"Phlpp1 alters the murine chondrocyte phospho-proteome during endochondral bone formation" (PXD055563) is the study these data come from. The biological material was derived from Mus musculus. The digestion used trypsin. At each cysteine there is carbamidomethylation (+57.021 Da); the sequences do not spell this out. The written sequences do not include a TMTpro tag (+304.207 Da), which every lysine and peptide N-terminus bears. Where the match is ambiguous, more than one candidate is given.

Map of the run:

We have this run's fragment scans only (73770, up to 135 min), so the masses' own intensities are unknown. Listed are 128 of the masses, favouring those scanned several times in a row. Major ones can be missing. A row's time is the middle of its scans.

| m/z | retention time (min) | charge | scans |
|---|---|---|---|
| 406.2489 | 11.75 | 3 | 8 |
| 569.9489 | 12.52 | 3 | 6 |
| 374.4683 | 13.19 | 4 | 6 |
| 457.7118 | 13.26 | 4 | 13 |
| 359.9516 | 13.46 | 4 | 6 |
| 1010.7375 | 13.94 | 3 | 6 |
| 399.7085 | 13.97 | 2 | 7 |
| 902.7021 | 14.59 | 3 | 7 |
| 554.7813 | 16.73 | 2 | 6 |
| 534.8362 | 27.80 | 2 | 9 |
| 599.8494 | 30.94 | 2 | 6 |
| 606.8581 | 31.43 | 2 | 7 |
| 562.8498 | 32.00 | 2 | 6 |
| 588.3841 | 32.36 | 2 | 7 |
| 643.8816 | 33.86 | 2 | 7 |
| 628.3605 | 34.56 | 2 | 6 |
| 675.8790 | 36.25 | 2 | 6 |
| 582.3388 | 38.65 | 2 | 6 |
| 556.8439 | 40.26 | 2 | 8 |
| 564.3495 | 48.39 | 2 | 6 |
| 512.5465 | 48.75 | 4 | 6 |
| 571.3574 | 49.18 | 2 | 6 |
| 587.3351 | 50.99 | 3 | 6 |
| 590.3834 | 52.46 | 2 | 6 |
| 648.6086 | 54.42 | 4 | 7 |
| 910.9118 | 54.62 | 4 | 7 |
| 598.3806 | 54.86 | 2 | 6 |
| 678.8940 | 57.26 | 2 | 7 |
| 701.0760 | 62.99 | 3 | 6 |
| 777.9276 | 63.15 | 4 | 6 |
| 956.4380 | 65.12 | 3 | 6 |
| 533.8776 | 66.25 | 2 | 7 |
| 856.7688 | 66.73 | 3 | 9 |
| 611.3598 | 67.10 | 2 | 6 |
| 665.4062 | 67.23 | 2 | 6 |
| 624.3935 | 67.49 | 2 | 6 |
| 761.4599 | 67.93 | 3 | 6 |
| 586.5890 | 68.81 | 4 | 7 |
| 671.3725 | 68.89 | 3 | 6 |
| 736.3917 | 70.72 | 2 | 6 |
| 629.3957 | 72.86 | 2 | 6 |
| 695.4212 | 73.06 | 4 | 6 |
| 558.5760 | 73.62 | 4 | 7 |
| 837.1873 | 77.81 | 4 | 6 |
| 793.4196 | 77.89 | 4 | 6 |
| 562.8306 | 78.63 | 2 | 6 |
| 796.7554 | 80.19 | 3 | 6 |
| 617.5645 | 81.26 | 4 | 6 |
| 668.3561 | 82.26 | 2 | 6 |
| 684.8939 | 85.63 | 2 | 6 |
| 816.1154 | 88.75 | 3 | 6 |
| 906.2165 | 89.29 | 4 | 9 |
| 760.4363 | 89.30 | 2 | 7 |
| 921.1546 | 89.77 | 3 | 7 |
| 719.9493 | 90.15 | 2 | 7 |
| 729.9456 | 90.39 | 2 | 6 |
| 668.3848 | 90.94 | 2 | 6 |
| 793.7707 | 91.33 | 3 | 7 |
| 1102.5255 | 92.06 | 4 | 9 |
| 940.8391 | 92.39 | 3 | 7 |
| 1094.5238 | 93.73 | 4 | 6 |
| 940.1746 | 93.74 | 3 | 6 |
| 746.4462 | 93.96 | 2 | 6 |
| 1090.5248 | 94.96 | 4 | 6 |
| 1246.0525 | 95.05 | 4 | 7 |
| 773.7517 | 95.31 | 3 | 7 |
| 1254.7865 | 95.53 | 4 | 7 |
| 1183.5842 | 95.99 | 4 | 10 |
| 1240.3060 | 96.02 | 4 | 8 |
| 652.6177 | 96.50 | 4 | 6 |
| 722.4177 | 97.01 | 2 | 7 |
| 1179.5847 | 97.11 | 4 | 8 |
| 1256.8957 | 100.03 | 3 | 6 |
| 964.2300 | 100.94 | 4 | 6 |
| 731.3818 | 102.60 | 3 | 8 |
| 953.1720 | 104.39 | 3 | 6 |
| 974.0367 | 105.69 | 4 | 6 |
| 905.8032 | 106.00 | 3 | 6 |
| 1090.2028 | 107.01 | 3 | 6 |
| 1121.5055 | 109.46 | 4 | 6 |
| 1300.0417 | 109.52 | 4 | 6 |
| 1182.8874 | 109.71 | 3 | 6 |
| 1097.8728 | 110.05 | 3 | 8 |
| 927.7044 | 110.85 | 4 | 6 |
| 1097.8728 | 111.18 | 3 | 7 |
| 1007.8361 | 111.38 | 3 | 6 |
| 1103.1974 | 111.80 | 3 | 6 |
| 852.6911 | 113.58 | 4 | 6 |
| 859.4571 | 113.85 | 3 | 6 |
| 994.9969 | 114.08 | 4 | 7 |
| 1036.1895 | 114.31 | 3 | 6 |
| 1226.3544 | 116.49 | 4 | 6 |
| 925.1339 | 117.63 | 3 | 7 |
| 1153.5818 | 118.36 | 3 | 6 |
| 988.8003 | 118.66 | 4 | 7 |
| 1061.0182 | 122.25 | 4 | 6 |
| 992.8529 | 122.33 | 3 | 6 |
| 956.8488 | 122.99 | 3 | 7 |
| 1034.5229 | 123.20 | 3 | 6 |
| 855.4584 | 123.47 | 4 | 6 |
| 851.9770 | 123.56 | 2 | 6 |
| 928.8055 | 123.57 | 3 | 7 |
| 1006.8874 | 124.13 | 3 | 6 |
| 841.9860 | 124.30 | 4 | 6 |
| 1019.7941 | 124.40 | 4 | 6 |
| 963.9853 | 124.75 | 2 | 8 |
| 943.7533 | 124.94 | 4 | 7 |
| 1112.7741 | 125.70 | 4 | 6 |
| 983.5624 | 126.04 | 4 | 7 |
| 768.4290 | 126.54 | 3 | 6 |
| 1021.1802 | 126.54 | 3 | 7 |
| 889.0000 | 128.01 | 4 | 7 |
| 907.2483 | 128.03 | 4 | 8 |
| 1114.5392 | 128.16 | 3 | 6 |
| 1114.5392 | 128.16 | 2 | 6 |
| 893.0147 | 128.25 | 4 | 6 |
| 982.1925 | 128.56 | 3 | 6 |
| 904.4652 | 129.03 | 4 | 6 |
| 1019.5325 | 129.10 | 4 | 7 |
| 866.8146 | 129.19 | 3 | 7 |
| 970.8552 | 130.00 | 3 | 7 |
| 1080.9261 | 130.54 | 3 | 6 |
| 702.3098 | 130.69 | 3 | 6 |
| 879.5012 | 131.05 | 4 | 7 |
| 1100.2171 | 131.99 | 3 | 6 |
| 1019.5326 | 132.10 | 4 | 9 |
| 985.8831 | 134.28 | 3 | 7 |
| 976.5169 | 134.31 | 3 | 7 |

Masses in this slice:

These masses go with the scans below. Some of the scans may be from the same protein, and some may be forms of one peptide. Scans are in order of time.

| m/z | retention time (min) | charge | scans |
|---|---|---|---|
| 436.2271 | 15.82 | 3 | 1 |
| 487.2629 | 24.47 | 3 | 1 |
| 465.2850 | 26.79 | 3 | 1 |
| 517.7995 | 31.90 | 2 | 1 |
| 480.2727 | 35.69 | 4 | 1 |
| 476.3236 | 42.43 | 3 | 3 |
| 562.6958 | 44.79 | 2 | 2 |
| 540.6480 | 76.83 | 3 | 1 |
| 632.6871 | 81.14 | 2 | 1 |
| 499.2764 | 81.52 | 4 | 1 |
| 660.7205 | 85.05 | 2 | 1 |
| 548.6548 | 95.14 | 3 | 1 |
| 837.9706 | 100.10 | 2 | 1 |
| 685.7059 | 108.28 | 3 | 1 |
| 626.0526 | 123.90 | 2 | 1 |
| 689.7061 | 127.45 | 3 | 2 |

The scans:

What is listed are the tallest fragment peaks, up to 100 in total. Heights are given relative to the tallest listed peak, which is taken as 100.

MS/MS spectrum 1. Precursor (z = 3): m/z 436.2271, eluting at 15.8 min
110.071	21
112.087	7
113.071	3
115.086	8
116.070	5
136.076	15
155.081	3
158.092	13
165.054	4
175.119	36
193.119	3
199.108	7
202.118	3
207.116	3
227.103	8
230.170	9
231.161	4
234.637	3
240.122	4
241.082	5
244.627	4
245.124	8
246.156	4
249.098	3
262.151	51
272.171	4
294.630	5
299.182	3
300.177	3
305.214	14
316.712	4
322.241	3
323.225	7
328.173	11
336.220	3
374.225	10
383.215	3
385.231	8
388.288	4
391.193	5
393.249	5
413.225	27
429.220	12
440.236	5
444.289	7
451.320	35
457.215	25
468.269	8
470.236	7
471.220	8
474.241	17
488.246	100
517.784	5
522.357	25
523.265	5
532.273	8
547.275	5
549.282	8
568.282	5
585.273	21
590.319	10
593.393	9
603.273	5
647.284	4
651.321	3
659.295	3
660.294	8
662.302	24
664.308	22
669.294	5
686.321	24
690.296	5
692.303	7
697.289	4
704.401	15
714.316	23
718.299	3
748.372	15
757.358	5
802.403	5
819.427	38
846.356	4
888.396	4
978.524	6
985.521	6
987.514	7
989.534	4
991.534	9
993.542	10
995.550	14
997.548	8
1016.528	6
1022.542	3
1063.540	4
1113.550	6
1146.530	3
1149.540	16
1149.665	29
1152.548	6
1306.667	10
Hits:
- RQDDPESR	99%
Fragment assignments: 112.09: imm R-NH3, 158.09: y1-NH3, 175.12: y1, 231.16: b1 2+, 244.63: y4 2+, 245.12: y2-NH3, 262.15: y2, 305.21: intact tag, 391.19: y3, 470.24: y4-H2O, 471.22: y4-NH3, 488.25: y4, 523.27: b6 2+, 603.27: y5, 704.40: b3, 718.30: y6, 802.40: b4-NH3, 819.43: b4, 846.36: y7, 1306.67: p

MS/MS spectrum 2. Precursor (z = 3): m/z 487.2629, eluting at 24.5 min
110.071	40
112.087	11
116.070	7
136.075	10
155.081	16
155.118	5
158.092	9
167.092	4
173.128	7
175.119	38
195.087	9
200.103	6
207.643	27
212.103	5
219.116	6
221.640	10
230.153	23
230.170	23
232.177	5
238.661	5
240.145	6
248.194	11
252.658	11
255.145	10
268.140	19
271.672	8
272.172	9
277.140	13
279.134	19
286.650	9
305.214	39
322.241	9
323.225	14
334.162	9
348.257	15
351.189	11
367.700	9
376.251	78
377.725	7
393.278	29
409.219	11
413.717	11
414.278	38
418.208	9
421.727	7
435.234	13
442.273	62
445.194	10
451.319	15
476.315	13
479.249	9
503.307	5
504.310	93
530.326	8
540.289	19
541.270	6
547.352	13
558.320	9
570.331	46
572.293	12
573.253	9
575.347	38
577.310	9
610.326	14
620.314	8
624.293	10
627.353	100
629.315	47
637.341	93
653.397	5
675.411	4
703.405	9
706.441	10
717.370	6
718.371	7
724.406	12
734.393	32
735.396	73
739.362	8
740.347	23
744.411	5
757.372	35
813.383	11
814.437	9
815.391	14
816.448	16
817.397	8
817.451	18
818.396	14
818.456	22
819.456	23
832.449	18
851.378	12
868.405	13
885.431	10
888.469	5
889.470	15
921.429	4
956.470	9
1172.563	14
Hits:
- AQAQQGHRPY	99%
Fragment assignments: 110.07: imm H, 112.09: imm R-NH3, 136.08: imm Y, 279.13: y2, 286.65: y4 2+, 305.21: intact tag, 348.26: a1, 351.19: internal GHR, 376.25: b1, 418.21: y3-NH3, 435.23: y3, 476.32: a2, 479.25: internal QGHR, 504.31: b2, 547.35: a3, 558.32: b3-NH3, 572.29: y4, 575.35: b3, 629.32: y5, 675.41: a4, 703.41: b4, 740.35: y6-NH3, 757.37: y6, 814.44: b5-NH3, 868.41: y7-NH3, 885.43: y7, 956.47: y8

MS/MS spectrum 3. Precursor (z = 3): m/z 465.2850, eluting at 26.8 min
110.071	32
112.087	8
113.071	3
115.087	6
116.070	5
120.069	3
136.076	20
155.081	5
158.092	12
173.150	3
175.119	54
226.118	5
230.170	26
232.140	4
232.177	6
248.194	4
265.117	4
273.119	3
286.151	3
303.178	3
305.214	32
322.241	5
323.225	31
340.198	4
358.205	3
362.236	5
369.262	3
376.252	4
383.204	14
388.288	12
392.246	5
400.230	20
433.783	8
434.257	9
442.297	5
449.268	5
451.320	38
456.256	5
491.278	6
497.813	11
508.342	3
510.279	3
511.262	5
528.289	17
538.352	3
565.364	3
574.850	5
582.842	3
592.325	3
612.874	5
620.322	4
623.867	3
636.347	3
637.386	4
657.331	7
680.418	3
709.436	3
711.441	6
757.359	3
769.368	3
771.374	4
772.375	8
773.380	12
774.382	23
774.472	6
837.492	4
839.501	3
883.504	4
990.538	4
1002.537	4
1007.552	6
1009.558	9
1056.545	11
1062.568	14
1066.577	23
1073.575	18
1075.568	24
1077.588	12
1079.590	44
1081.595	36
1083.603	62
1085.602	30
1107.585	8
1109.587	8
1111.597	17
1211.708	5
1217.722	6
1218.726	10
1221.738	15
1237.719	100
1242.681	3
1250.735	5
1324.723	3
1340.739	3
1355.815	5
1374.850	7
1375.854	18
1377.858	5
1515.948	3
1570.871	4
Hits:
- KEQPGAR	90%
Fragment assignments: 112.09: imm R-NH3, 158.09: y1-NH3, 175.12: y1, 286.15: y3-NH3, 303.18: y3, 305.21: intact tag, 369.26: b1 2+, 383.20: y4-NH3, 400.23: y4, 433.78: b2 2+, 497.81: b3 2+, 511.26: y5-NH3, 528.29: y5, 574.85: b5 2+, 657.33: y6

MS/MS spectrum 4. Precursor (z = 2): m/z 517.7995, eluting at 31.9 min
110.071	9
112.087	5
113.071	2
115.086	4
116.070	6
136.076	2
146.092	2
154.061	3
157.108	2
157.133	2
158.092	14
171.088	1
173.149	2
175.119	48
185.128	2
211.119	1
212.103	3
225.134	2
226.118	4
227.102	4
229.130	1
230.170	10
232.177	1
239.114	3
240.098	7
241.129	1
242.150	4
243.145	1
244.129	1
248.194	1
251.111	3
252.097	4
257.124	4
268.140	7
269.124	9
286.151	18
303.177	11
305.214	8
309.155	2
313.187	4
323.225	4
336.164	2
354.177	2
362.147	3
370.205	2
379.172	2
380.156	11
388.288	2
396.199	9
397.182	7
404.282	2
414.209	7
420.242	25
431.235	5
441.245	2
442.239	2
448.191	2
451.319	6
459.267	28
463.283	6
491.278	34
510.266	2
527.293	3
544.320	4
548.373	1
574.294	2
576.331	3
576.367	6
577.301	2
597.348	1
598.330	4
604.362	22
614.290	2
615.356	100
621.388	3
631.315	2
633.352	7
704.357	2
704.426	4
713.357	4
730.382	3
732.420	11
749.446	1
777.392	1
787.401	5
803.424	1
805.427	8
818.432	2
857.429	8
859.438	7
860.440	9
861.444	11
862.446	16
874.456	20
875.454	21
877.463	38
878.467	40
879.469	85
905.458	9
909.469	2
Hits:
- VGDGVQR	98%
Fragment assignments: 112.09: imm R-NH3, 157.11: y1-H2O, 158.09: y1-NH3, 175.12: y1, 286.15: y2-NH3, 303.18: y2, 305.21: intact tag, 404.28: b1, 442.24: y4-NH3, 459.27: y4, 574.29: y5, 576.33: b3, 614.29: y6-NH3, 631.32: y6, 633.35: b4, 704.43: a5, 732.42: b5

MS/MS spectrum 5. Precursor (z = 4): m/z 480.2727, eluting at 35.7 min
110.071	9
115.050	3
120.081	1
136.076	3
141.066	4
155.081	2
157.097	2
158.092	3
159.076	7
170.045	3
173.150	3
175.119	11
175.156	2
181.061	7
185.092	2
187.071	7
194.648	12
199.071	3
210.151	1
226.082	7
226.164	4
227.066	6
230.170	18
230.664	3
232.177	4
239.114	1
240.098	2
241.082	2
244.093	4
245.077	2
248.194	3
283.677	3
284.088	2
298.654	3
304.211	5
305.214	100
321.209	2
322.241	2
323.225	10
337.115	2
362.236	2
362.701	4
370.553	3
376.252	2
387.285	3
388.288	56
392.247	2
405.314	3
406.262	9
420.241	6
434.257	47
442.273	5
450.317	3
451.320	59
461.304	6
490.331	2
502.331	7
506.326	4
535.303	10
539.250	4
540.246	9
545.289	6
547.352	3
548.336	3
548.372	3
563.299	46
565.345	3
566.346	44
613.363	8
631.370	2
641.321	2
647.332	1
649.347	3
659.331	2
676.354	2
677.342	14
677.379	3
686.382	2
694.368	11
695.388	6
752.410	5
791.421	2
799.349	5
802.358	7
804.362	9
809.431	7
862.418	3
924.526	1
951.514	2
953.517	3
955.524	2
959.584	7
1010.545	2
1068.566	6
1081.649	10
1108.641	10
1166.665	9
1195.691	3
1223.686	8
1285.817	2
Hits:
- EENKGGEDK	99%
Fragment assignments: 226.08: internal GGE-H2O, 226.16: y1 2+, 244.09: internal GGE, 283.68: y2 2+, 305.21: intact tag, 406.26: a1, 434.26: b1, 451.32: y1, 535.30: a2, 545.29: b2-H2O, 547.35: internal KGG, 548.34: y2-H2O, 563.30: b2, 566.35: y2, 649.35: a3, 659.33: b3-H2O, 677.34: b3, 677.38: y3-H2O, 695.39: y3, 752.41: y4, 791.42: y5-H2O, 809.43: y5, 1166.67: b5, 1195.69: a6, 1223.69: b6

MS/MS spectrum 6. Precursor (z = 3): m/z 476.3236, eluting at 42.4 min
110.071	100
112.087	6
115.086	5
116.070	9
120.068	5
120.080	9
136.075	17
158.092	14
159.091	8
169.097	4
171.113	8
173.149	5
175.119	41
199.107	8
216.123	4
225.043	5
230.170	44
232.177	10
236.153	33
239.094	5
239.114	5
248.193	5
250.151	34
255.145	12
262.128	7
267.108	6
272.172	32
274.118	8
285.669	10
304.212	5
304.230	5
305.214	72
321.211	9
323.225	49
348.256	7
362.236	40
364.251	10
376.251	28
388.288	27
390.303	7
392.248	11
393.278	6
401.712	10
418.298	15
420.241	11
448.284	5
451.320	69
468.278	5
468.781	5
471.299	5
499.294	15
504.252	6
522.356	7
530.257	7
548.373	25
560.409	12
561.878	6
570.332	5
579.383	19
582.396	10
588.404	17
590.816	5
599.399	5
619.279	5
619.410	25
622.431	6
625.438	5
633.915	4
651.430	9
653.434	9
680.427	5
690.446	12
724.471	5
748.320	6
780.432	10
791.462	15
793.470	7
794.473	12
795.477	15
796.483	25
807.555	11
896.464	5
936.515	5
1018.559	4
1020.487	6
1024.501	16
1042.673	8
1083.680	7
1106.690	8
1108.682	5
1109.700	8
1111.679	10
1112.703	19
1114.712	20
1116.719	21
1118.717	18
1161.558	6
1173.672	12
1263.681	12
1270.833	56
Hits: unidentified

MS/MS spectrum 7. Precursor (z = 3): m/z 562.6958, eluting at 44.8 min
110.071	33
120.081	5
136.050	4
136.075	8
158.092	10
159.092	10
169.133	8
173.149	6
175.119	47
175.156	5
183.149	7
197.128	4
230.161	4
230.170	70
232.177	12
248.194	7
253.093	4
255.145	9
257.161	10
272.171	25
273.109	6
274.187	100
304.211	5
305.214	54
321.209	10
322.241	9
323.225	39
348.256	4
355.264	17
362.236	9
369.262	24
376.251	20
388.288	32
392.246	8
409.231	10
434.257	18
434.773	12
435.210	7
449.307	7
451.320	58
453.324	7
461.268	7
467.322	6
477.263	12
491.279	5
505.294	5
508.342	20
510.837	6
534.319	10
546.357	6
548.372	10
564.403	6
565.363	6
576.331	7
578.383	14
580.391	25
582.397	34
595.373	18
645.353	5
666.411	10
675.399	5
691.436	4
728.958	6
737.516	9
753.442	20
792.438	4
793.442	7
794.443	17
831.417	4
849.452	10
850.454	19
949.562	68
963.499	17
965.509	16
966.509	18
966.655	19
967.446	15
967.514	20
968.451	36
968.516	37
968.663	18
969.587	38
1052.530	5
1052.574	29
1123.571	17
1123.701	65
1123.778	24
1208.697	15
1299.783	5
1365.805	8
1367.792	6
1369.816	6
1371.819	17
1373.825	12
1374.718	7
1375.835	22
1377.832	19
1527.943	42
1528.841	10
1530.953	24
Hits:
- KPVSASGK	90%
Fragment assignments: 305.21: intact tag, 369.26: b1 2+, 451.32: y1, 467.32: b3 2+, 508.34: y2, 510.84: b4 2+, 546.36: b5 2+, 595.37: y3, 666.41: y4, 737.52: b1, 753.44: y5, 949.56: y7

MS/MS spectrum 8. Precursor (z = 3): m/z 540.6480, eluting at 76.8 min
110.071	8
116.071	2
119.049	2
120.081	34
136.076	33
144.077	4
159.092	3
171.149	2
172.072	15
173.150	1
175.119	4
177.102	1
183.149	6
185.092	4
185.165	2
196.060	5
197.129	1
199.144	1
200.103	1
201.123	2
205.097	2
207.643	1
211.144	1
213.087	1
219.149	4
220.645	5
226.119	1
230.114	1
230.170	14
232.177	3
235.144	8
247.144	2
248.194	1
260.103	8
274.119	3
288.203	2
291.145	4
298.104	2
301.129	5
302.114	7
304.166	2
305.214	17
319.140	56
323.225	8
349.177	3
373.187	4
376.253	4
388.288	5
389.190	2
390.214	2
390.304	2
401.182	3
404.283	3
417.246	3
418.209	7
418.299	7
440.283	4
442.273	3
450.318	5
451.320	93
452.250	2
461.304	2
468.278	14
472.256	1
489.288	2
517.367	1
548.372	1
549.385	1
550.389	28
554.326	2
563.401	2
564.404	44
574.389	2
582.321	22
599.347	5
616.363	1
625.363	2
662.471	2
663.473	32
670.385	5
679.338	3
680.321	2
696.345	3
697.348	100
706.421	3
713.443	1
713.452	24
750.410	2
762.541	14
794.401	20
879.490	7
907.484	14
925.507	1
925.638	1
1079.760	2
Hits:
- YNDPIYVK	99%
Fragment assignments: 136.08: imm Y, 183.15: internal PI-CO, 185.09: internal DP-CO, 211.14: internal PI, 213.09: internal DP, 305.21: intact tag, 440.28: a1, 451.32: y1, 468.28: b1, 550.39: y2, 554.33: a2, 582.32: b2, 679.34: b3-H2O, 680.32: b3-NH3, 697.35: b3, 713.45: y3, 794.40: b4, 879.49: a5, 907.48: b5

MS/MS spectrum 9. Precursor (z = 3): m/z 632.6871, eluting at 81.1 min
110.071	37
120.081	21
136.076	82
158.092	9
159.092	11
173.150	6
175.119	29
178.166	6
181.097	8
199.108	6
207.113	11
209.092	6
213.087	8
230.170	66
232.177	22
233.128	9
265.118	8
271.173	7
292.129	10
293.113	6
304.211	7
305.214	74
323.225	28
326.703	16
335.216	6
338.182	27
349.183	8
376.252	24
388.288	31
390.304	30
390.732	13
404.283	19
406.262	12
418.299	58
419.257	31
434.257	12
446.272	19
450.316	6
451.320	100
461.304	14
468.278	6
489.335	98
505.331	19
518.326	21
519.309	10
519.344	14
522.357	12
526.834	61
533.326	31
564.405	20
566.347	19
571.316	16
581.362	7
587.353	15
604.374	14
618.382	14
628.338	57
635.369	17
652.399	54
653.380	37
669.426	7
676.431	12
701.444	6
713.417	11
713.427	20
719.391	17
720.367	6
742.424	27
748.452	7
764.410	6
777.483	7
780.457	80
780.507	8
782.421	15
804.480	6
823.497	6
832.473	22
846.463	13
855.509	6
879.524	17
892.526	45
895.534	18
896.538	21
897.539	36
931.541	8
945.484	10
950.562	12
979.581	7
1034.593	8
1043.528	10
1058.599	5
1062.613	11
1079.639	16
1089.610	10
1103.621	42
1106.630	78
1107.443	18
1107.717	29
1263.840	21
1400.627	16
Hits:
- ALYQVAYESDK at M+1	99%
Fragment assignments: 136.08: imm Y, 305.21: intact tag, 376.25: b1, 451.32: y1, 489.34: b2, 566.35: y2, 635.37: y3-H2O, 652.40: b3, 653.38: y3, 764.41: y4-H2O, 780.46: b4, 782.42: y4, 879.52: b5, 945.48: y5, 950.56: b6

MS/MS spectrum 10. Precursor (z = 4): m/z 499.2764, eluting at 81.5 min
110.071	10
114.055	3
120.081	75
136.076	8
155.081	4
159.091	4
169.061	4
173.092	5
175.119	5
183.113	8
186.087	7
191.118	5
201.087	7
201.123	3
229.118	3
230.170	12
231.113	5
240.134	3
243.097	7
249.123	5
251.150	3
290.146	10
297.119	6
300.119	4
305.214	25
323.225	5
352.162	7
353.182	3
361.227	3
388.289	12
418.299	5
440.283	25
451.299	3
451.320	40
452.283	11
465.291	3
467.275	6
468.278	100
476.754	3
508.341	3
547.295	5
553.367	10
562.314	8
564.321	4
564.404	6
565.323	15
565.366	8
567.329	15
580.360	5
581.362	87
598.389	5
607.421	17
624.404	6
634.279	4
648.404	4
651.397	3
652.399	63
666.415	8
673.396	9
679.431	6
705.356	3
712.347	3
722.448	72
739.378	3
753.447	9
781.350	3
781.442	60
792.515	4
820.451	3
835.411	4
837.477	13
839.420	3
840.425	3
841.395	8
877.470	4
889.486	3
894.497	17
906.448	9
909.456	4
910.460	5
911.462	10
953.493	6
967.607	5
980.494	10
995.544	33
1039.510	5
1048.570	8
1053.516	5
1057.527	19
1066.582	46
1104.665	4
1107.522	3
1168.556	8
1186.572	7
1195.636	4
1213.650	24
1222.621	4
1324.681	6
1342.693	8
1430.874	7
Hits:
- YLAEFATGN[+0.9840]DRK	99%
Fragment assignments: 120.08: imm F, 136.08: imm Y, 155.08: internal AT-H2O, 173.09: internal AT, 201.09: internal AE, 305.21: intact tag, 440.28: a1, 451.32: y1, 468.28: b1, 553.37: a2, 581.36: b2, 607.42: y2, 624.40: a3, 652.40: b3, 722.45: y3, 753.45: a4, 781.44: b4, 820.45: y4-NH3, 837.48: y4, 877.47: y5-NH3, 894.50: y5, 995.54: y6, 1048.57: y7-H2O, 1066.58: y7, 1195.64: y8-H2O, 1213.65: y8, 1324.68: y9-H2O, 1342.69: y9

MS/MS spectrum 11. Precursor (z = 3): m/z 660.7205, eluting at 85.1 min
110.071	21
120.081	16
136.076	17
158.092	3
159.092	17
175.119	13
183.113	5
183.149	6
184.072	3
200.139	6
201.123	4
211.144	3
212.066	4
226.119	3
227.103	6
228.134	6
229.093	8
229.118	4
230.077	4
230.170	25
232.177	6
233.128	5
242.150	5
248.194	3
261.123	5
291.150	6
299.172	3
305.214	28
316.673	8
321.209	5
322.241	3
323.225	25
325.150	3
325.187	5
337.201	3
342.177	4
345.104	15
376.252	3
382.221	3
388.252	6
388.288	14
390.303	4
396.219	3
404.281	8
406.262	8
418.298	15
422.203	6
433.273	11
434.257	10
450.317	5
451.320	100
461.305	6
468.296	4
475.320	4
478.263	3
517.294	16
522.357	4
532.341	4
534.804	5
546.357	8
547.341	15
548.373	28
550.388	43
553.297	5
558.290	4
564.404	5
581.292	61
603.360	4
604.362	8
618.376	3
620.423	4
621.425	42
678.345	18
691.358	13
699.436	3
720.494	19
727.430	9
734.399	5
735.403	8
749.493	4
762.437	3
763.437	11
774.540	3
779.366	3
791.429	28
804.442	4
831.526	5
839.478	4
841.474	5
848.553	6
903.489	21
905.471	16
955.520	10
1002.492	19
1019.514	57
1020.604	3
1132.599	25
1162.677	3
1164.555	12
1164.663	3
Hits:
- M[+15.9949]EPLNNLQVAVK	98%
Fragment assignments: 183.15: internal PL-CO, 200.14: internal LN-CO, 211.14: internal PL, 227.10: internal EP, 228.13: internal LN, 229.09: internal NN, 242.15: internal LQ, 299.17: internal QVA, 305.21: intact tag, 325.19: internal PLN, 342.18: internal LNN, 451.32: y1, 517.29: b2-CH4SO, 550.39: y2, 553.30: a2, 581.29: b2, 621.43: y3, 678.35: b3, 720.49: y4, 727.43: b4-CH4SO, 763.44: a4, 791.43: b4, 831.53: y5-NH3, 841.47: b5-CH4SO, 848.55: y5, 905.47: b5, 955.52: b6-CH4SO, 1002.49: b6-NH3, 1019.51: b6, 1132.60: b7

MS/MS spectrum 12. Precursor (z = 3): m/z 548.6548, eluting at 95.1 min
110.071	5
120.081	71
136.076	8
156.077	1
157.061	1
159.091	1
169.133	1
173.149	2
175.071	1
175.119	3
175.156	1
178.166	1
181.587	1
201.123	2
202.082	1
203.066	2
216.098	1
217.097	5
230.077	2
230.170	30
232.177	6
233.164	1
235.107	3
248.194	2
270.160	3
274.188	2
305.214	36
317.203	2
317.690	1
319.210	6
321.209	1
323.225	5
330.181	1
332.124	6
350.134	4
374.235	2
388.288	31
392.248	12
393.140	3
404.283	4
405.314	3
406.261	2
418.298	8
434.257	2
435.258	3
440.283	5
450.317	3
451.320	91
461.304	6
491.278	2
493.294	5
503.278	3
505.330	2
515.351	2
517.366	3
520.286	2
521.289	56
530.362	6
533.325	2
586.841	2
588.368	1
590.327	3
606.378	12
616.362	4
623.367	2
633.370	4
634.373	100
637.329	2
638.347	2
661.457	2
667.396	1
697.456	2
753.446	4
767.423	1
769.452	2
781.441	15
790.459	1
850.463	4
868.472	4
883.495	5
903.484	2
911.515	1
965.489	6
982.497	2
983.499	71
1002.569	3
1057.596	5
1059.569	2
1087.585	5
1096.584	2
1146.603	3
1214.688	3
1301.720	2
Hits:
- SELFSDLPK	99%
Fragment assignments: 120.08: imm F, 175.07: internal SD-CO, 203.07: internal SD, 217.10: internal FS-H2O, 235.11: internal FS, 305.21: intact tag, 332.12: internal FSD-H2O, 350.13: internal FSD, 392.25: b1, 451.32: y1, 493.29: a2, 503.28: b2-H2O, 521.29: b2, 530.36: y2-H2O, 606.38: a3, 616.36: b3-H2O, 634.37: b3, 661.46: y3, 753.45: a4, 781.44: b4, 850.46: b5-H2O, 868.47: b5, 965.49: b6-H2O, 983.50: b6, 1096.58: b7

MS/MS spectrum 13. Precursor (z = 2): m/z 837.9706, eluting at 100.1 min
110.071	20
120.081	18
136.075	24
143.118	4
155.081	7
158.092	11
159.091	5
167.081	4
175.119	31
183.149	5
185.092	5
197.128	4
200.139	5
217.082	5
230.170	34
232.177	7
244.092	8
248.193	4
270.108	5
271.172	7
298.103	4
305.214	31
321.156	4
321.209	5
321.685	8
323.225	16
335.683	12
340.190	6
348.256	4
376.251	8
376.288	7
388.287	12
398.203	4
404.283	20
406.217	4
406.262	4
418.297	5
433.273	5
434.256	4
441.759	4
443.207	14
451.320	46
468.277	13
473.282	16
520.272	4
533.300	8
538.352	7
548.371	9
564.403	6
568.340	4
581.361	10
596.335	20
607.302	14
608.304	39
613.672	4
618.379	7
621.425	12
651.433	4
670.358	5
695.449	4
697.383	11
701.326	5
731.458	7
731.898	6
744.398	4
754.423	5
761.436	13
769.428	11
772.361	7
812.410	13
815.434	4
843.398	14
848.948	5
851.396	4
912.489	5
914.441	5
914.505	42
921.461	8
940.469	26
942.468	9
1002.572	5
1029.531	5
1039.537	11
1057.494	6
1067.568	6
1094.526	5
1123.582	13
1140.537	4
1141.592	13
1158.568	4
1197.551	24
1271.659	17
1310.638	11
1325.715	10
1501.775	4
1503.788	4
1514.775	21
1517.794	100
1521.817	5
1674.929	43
Hits:
- VLEDVAAAEQGLR	99%
Fragment assignments: 158.09: y1-NH3, 175.12: y1, 305.21: intact tag, 376.29: a1, 404.28: b1, 473.28: y4, 744.40: y7, 761.44: b4, 815.43: y8, 914.51: y9, 1002.57: b7, 1029.53: y10, 1158.57: y11, 1271.66: y12, 1674.93: p

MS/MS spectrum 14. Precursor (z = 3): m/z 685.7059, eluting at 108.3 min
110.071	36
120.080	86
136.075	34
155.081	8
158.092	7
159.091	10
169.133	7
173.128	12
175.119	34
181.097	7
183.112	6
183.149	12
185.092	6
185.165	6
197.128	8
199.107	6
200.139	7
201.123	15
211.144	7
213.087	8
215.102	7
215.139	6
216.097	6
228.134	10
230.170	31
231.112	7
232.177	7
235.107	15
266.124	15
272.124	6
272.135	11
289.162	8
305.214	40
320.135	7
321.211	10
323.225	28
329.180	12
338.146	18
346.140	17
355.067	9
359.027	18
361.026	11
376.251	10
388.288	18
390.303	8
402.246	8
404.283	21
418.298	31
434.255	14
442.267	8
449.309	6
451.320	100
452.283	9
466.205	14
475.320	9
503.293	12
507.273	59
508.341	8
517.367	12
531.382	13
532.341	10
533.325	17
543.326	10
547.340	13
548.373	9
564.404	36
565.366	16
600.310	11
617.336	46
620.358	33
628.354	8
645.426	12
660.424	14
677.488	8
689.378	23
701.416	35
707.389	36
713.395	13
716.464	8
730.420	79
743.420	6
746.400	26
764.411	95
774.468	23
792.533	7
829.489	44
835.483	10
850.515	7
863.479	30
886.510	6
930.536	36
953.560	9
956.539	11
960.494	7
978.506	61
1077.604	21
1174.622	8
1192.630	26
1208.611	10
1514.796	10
Hits:
- SDLSGVDFTVLNTLNR	99%
Fragment assignments: 120.08: imm F, 158.09: y1-NH3, 173.13: internal LS-CO, 175.12: y1, 183.11: internal LS-H2O, 197.13: internal TL-H2O, 200.14: internal LN-CO, 201.12: internal LS, 215.10: internal VD, 215.14: internal TL, 216.10: internal NT, 228.13: internal LN, 272.12: internal GVD, 272.14: y2-NH3, 289.16: y2, 305.21: intact tag, 329.18: internal LNT, 402.25: y3, 442.27: internal LNTL, 503.29: y4, 507.27: b2, 600.31: y5-NH3, 617.34: y5, 620.36: b3, 689.38: b4-H2O, 707.39: b4, 713.40: y6-NH3, 730.42: y6, 746.40: b5-H2O, 764.41: b5, 829.49: y7, 835.48: a6, 863.48: b6, 930.54: y8, 960.49: b7-H2O, 978.51: b7, 1077.60: y9, 1174.62: y10-H2O, 1192.63: y10, 1208.61: b9-H2O

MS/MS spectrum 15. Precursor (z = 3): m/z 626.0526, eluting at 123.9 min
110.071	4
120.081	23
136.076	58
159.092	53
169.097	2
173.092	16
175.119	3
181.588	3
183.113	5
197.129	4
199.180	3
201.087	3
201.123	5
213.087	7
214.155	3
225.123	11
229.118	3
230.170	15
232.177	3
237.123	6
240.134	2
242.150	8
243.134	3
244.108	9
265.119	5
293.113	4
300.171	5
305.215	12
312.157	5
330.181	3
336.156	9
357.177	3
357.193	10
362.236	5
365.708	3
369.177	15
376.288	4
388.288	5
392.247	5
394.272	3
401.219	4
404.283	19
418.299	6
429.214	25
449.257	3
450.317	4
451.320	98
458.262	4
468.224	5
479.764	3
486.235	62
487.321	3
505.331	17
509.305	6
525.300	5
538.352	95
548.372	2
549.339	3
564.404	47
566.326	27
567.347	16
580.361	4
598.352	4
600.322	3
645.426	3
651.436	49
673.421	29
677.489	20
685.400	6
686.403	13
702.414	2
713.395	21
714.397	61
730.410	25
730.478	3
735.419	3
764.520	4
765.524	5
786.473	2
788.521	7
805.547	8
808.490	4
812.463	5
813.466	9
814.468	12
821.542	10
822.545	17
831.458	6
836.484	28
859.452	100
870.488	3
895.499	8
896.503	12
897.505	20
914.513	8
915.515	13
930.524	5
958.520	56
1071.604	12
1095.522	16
Hits:
- VYYEVIQLIK	99%
Fragment assignments: 136.08: imm Y, 305.22: intact tag, 376.29: a1, 404.28: b1, 451.32: y1, 549.34: b2-H2O, 564.40: y2, 567.35: b2, 677.49: y3, 702.41: a3, 730.41: b3, 788.52: y4-NH3, 805.55: y4, 831.46: a4, 859.45: b4, 930.52: a5, 958.52: b5, 1071.60: b6

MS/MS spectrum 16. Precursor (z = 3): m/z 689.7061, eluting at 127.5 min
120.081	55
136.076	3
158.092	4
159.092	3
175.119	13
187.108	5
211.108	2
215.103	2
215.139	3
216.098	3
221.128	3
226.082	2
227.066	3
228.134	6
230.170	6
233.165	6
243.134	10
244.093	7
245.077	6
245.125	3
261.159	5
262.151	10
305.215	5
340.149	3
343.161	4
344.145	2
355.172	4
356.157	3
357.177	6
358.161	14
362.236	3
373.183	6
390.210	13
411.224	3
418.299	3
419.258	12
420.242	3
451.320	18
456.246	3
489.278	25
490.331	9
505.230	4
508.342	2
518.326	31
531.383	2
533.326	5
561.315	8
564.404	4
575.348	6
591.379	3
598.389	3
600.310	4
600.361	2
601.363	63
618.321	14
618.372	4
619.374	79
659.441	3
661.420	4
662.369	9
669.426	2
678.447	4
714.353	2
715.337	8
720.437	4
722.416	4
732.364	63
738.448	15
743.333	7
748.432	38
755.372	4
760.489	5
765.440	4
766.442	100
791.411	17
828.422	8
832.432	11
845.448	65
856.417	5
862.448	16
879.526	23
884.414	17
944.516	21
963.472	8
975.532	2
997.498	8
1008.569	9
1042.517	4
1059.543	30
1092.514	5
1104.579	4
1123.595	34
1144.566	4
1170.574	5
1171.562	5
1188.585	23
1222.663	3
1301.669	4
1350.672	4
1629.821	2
Hits:
- GGVTFLEDVLNEVQSR	99%
Fragment assignments: 120.08: imm F, 158.09: y1-NH3, 175.12: y1, 187.11: internal DV-CO, 215.10: internal DV, 215.14: internal LE-CO, 216.10: internal QS, 226.08: internal NE-H2O, 227.07: internal ED-H2O, 228.13: internal LN, 233.17: internal FL-CO, 243.13: internal LE, 244.09: internal NE, 245.08: internal ED, 245.13: y2-NH3, 261.16: internal FL, 262.15: y2, 305.22: intact tag, 340.15: internal LED-H2O, 343.16: internal NEV, 344.15: internal EDV, 357.18: internal LNE, 358.16: internal LED, 362.24: b1, 373.18: y3-NH3, 390.21: y3, 419.26: b2, 456.25: internal VLNE, 489.28: y4, 490.33: a3, 505.23: internal FLED, 518.33: b3, 591.38: a4, 600.31: y5-H2O, 601.36: b4-H2O, 618.32: y5, 619.37: b4, 714.35: y6-H2O, 715.34: y6-NH3, 732.36: y6, 738.45: a5, 748.43: b5-H2O, 766.44: b5, 828.42: y7-NH3, 845.45: y7, 879.53: b6, 944.52: y8, 1008.57: b7, 1042.52: y9-NH3, 1059.54: y9, 1123.60: b8, 1170.57: y10-H2O, 1171.56: y10-NH3, 1188.59: y10, 1222.66: b9, 1301.67: y11

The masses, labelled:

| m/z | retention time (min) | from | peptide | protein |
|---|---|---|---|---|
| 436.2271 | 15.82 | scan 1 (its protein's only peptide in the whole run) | RQDDPESR | Fas (rests on one peptide) |
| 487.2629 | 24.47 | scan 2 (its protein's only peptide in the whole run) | AQAQQGHRPY | Rrp36 (rests on one peptide) |
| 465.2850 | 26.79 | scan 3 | KEQPGAR | Smg5 |
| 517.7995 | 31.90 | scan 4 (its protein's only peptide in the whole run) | VGDGVQR | Mcl1 (rests on one peptide) |
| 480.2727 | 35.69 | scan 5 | EENKGGEDK | Ywhae |
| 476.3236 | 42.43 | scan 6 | unknown | - |
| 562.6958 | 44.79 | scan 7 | KPVSASGK | Smg5 |
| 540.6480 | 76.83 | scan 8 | YNDPIYVK | Ap1b1 (or a close relative) |
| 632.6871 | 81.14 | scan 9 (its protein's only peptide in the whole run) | ALYQVAYESDK at M+1 | Pcyox1l (rests on one peptide) |
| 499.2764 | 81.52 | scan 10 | YLAEFATGN[+0.9840]DRK | Ywhae |
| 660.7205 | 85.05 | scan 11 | M[+15.9949]EPLNNLQVAVK | Ap1b1 (or a close relative) |
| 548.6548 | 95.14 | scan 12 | SELFSDLPK | Rars2 |
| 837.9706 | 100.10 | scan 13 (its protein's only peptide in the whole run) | VLEDVAAAEQGLR | Dapk3 (rests on one peptide) |
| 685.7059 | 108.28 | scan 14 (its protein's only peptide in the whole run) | SDLSGVDFTVLNTLNR | Gli3 (rests on one peptide) |
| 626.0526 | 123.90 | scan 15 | VYYEVIQLIK | Smg5 |
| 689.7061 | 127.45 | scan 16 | GGVTFLEDVLNEVQSR | Rars2 |

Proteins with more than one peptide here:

- Scans 3, 7 and 15: 3 peptides of Nonsense-mediated mRNA decay factor SMG5 (Smg5, Q6ZPY2). These scans cover residues 86-95, 155-162 and 898-904 of its 1017 residues.
- Scans 5 and 10: 2 peptides of 14-3-3 protein epsilon (Ywhae, P62259). These scans cover residues 70-78 and 131-142 of its 255 residues.
- Scans 8 and 11: 2 peptides of AP-1 complex subunit beta-1 (Ap1b1, O35643). These scans cover residues 328-335 and 803-814 of its 943 residues. Each could also come from a close relative.
- Scans 12 and 16: 2 peptides of Probable arginine--tRNA ligase, mitochondrial (Rars2, Q3U186). These scans cover residues 116-124 and 388-403 of its 578 residues.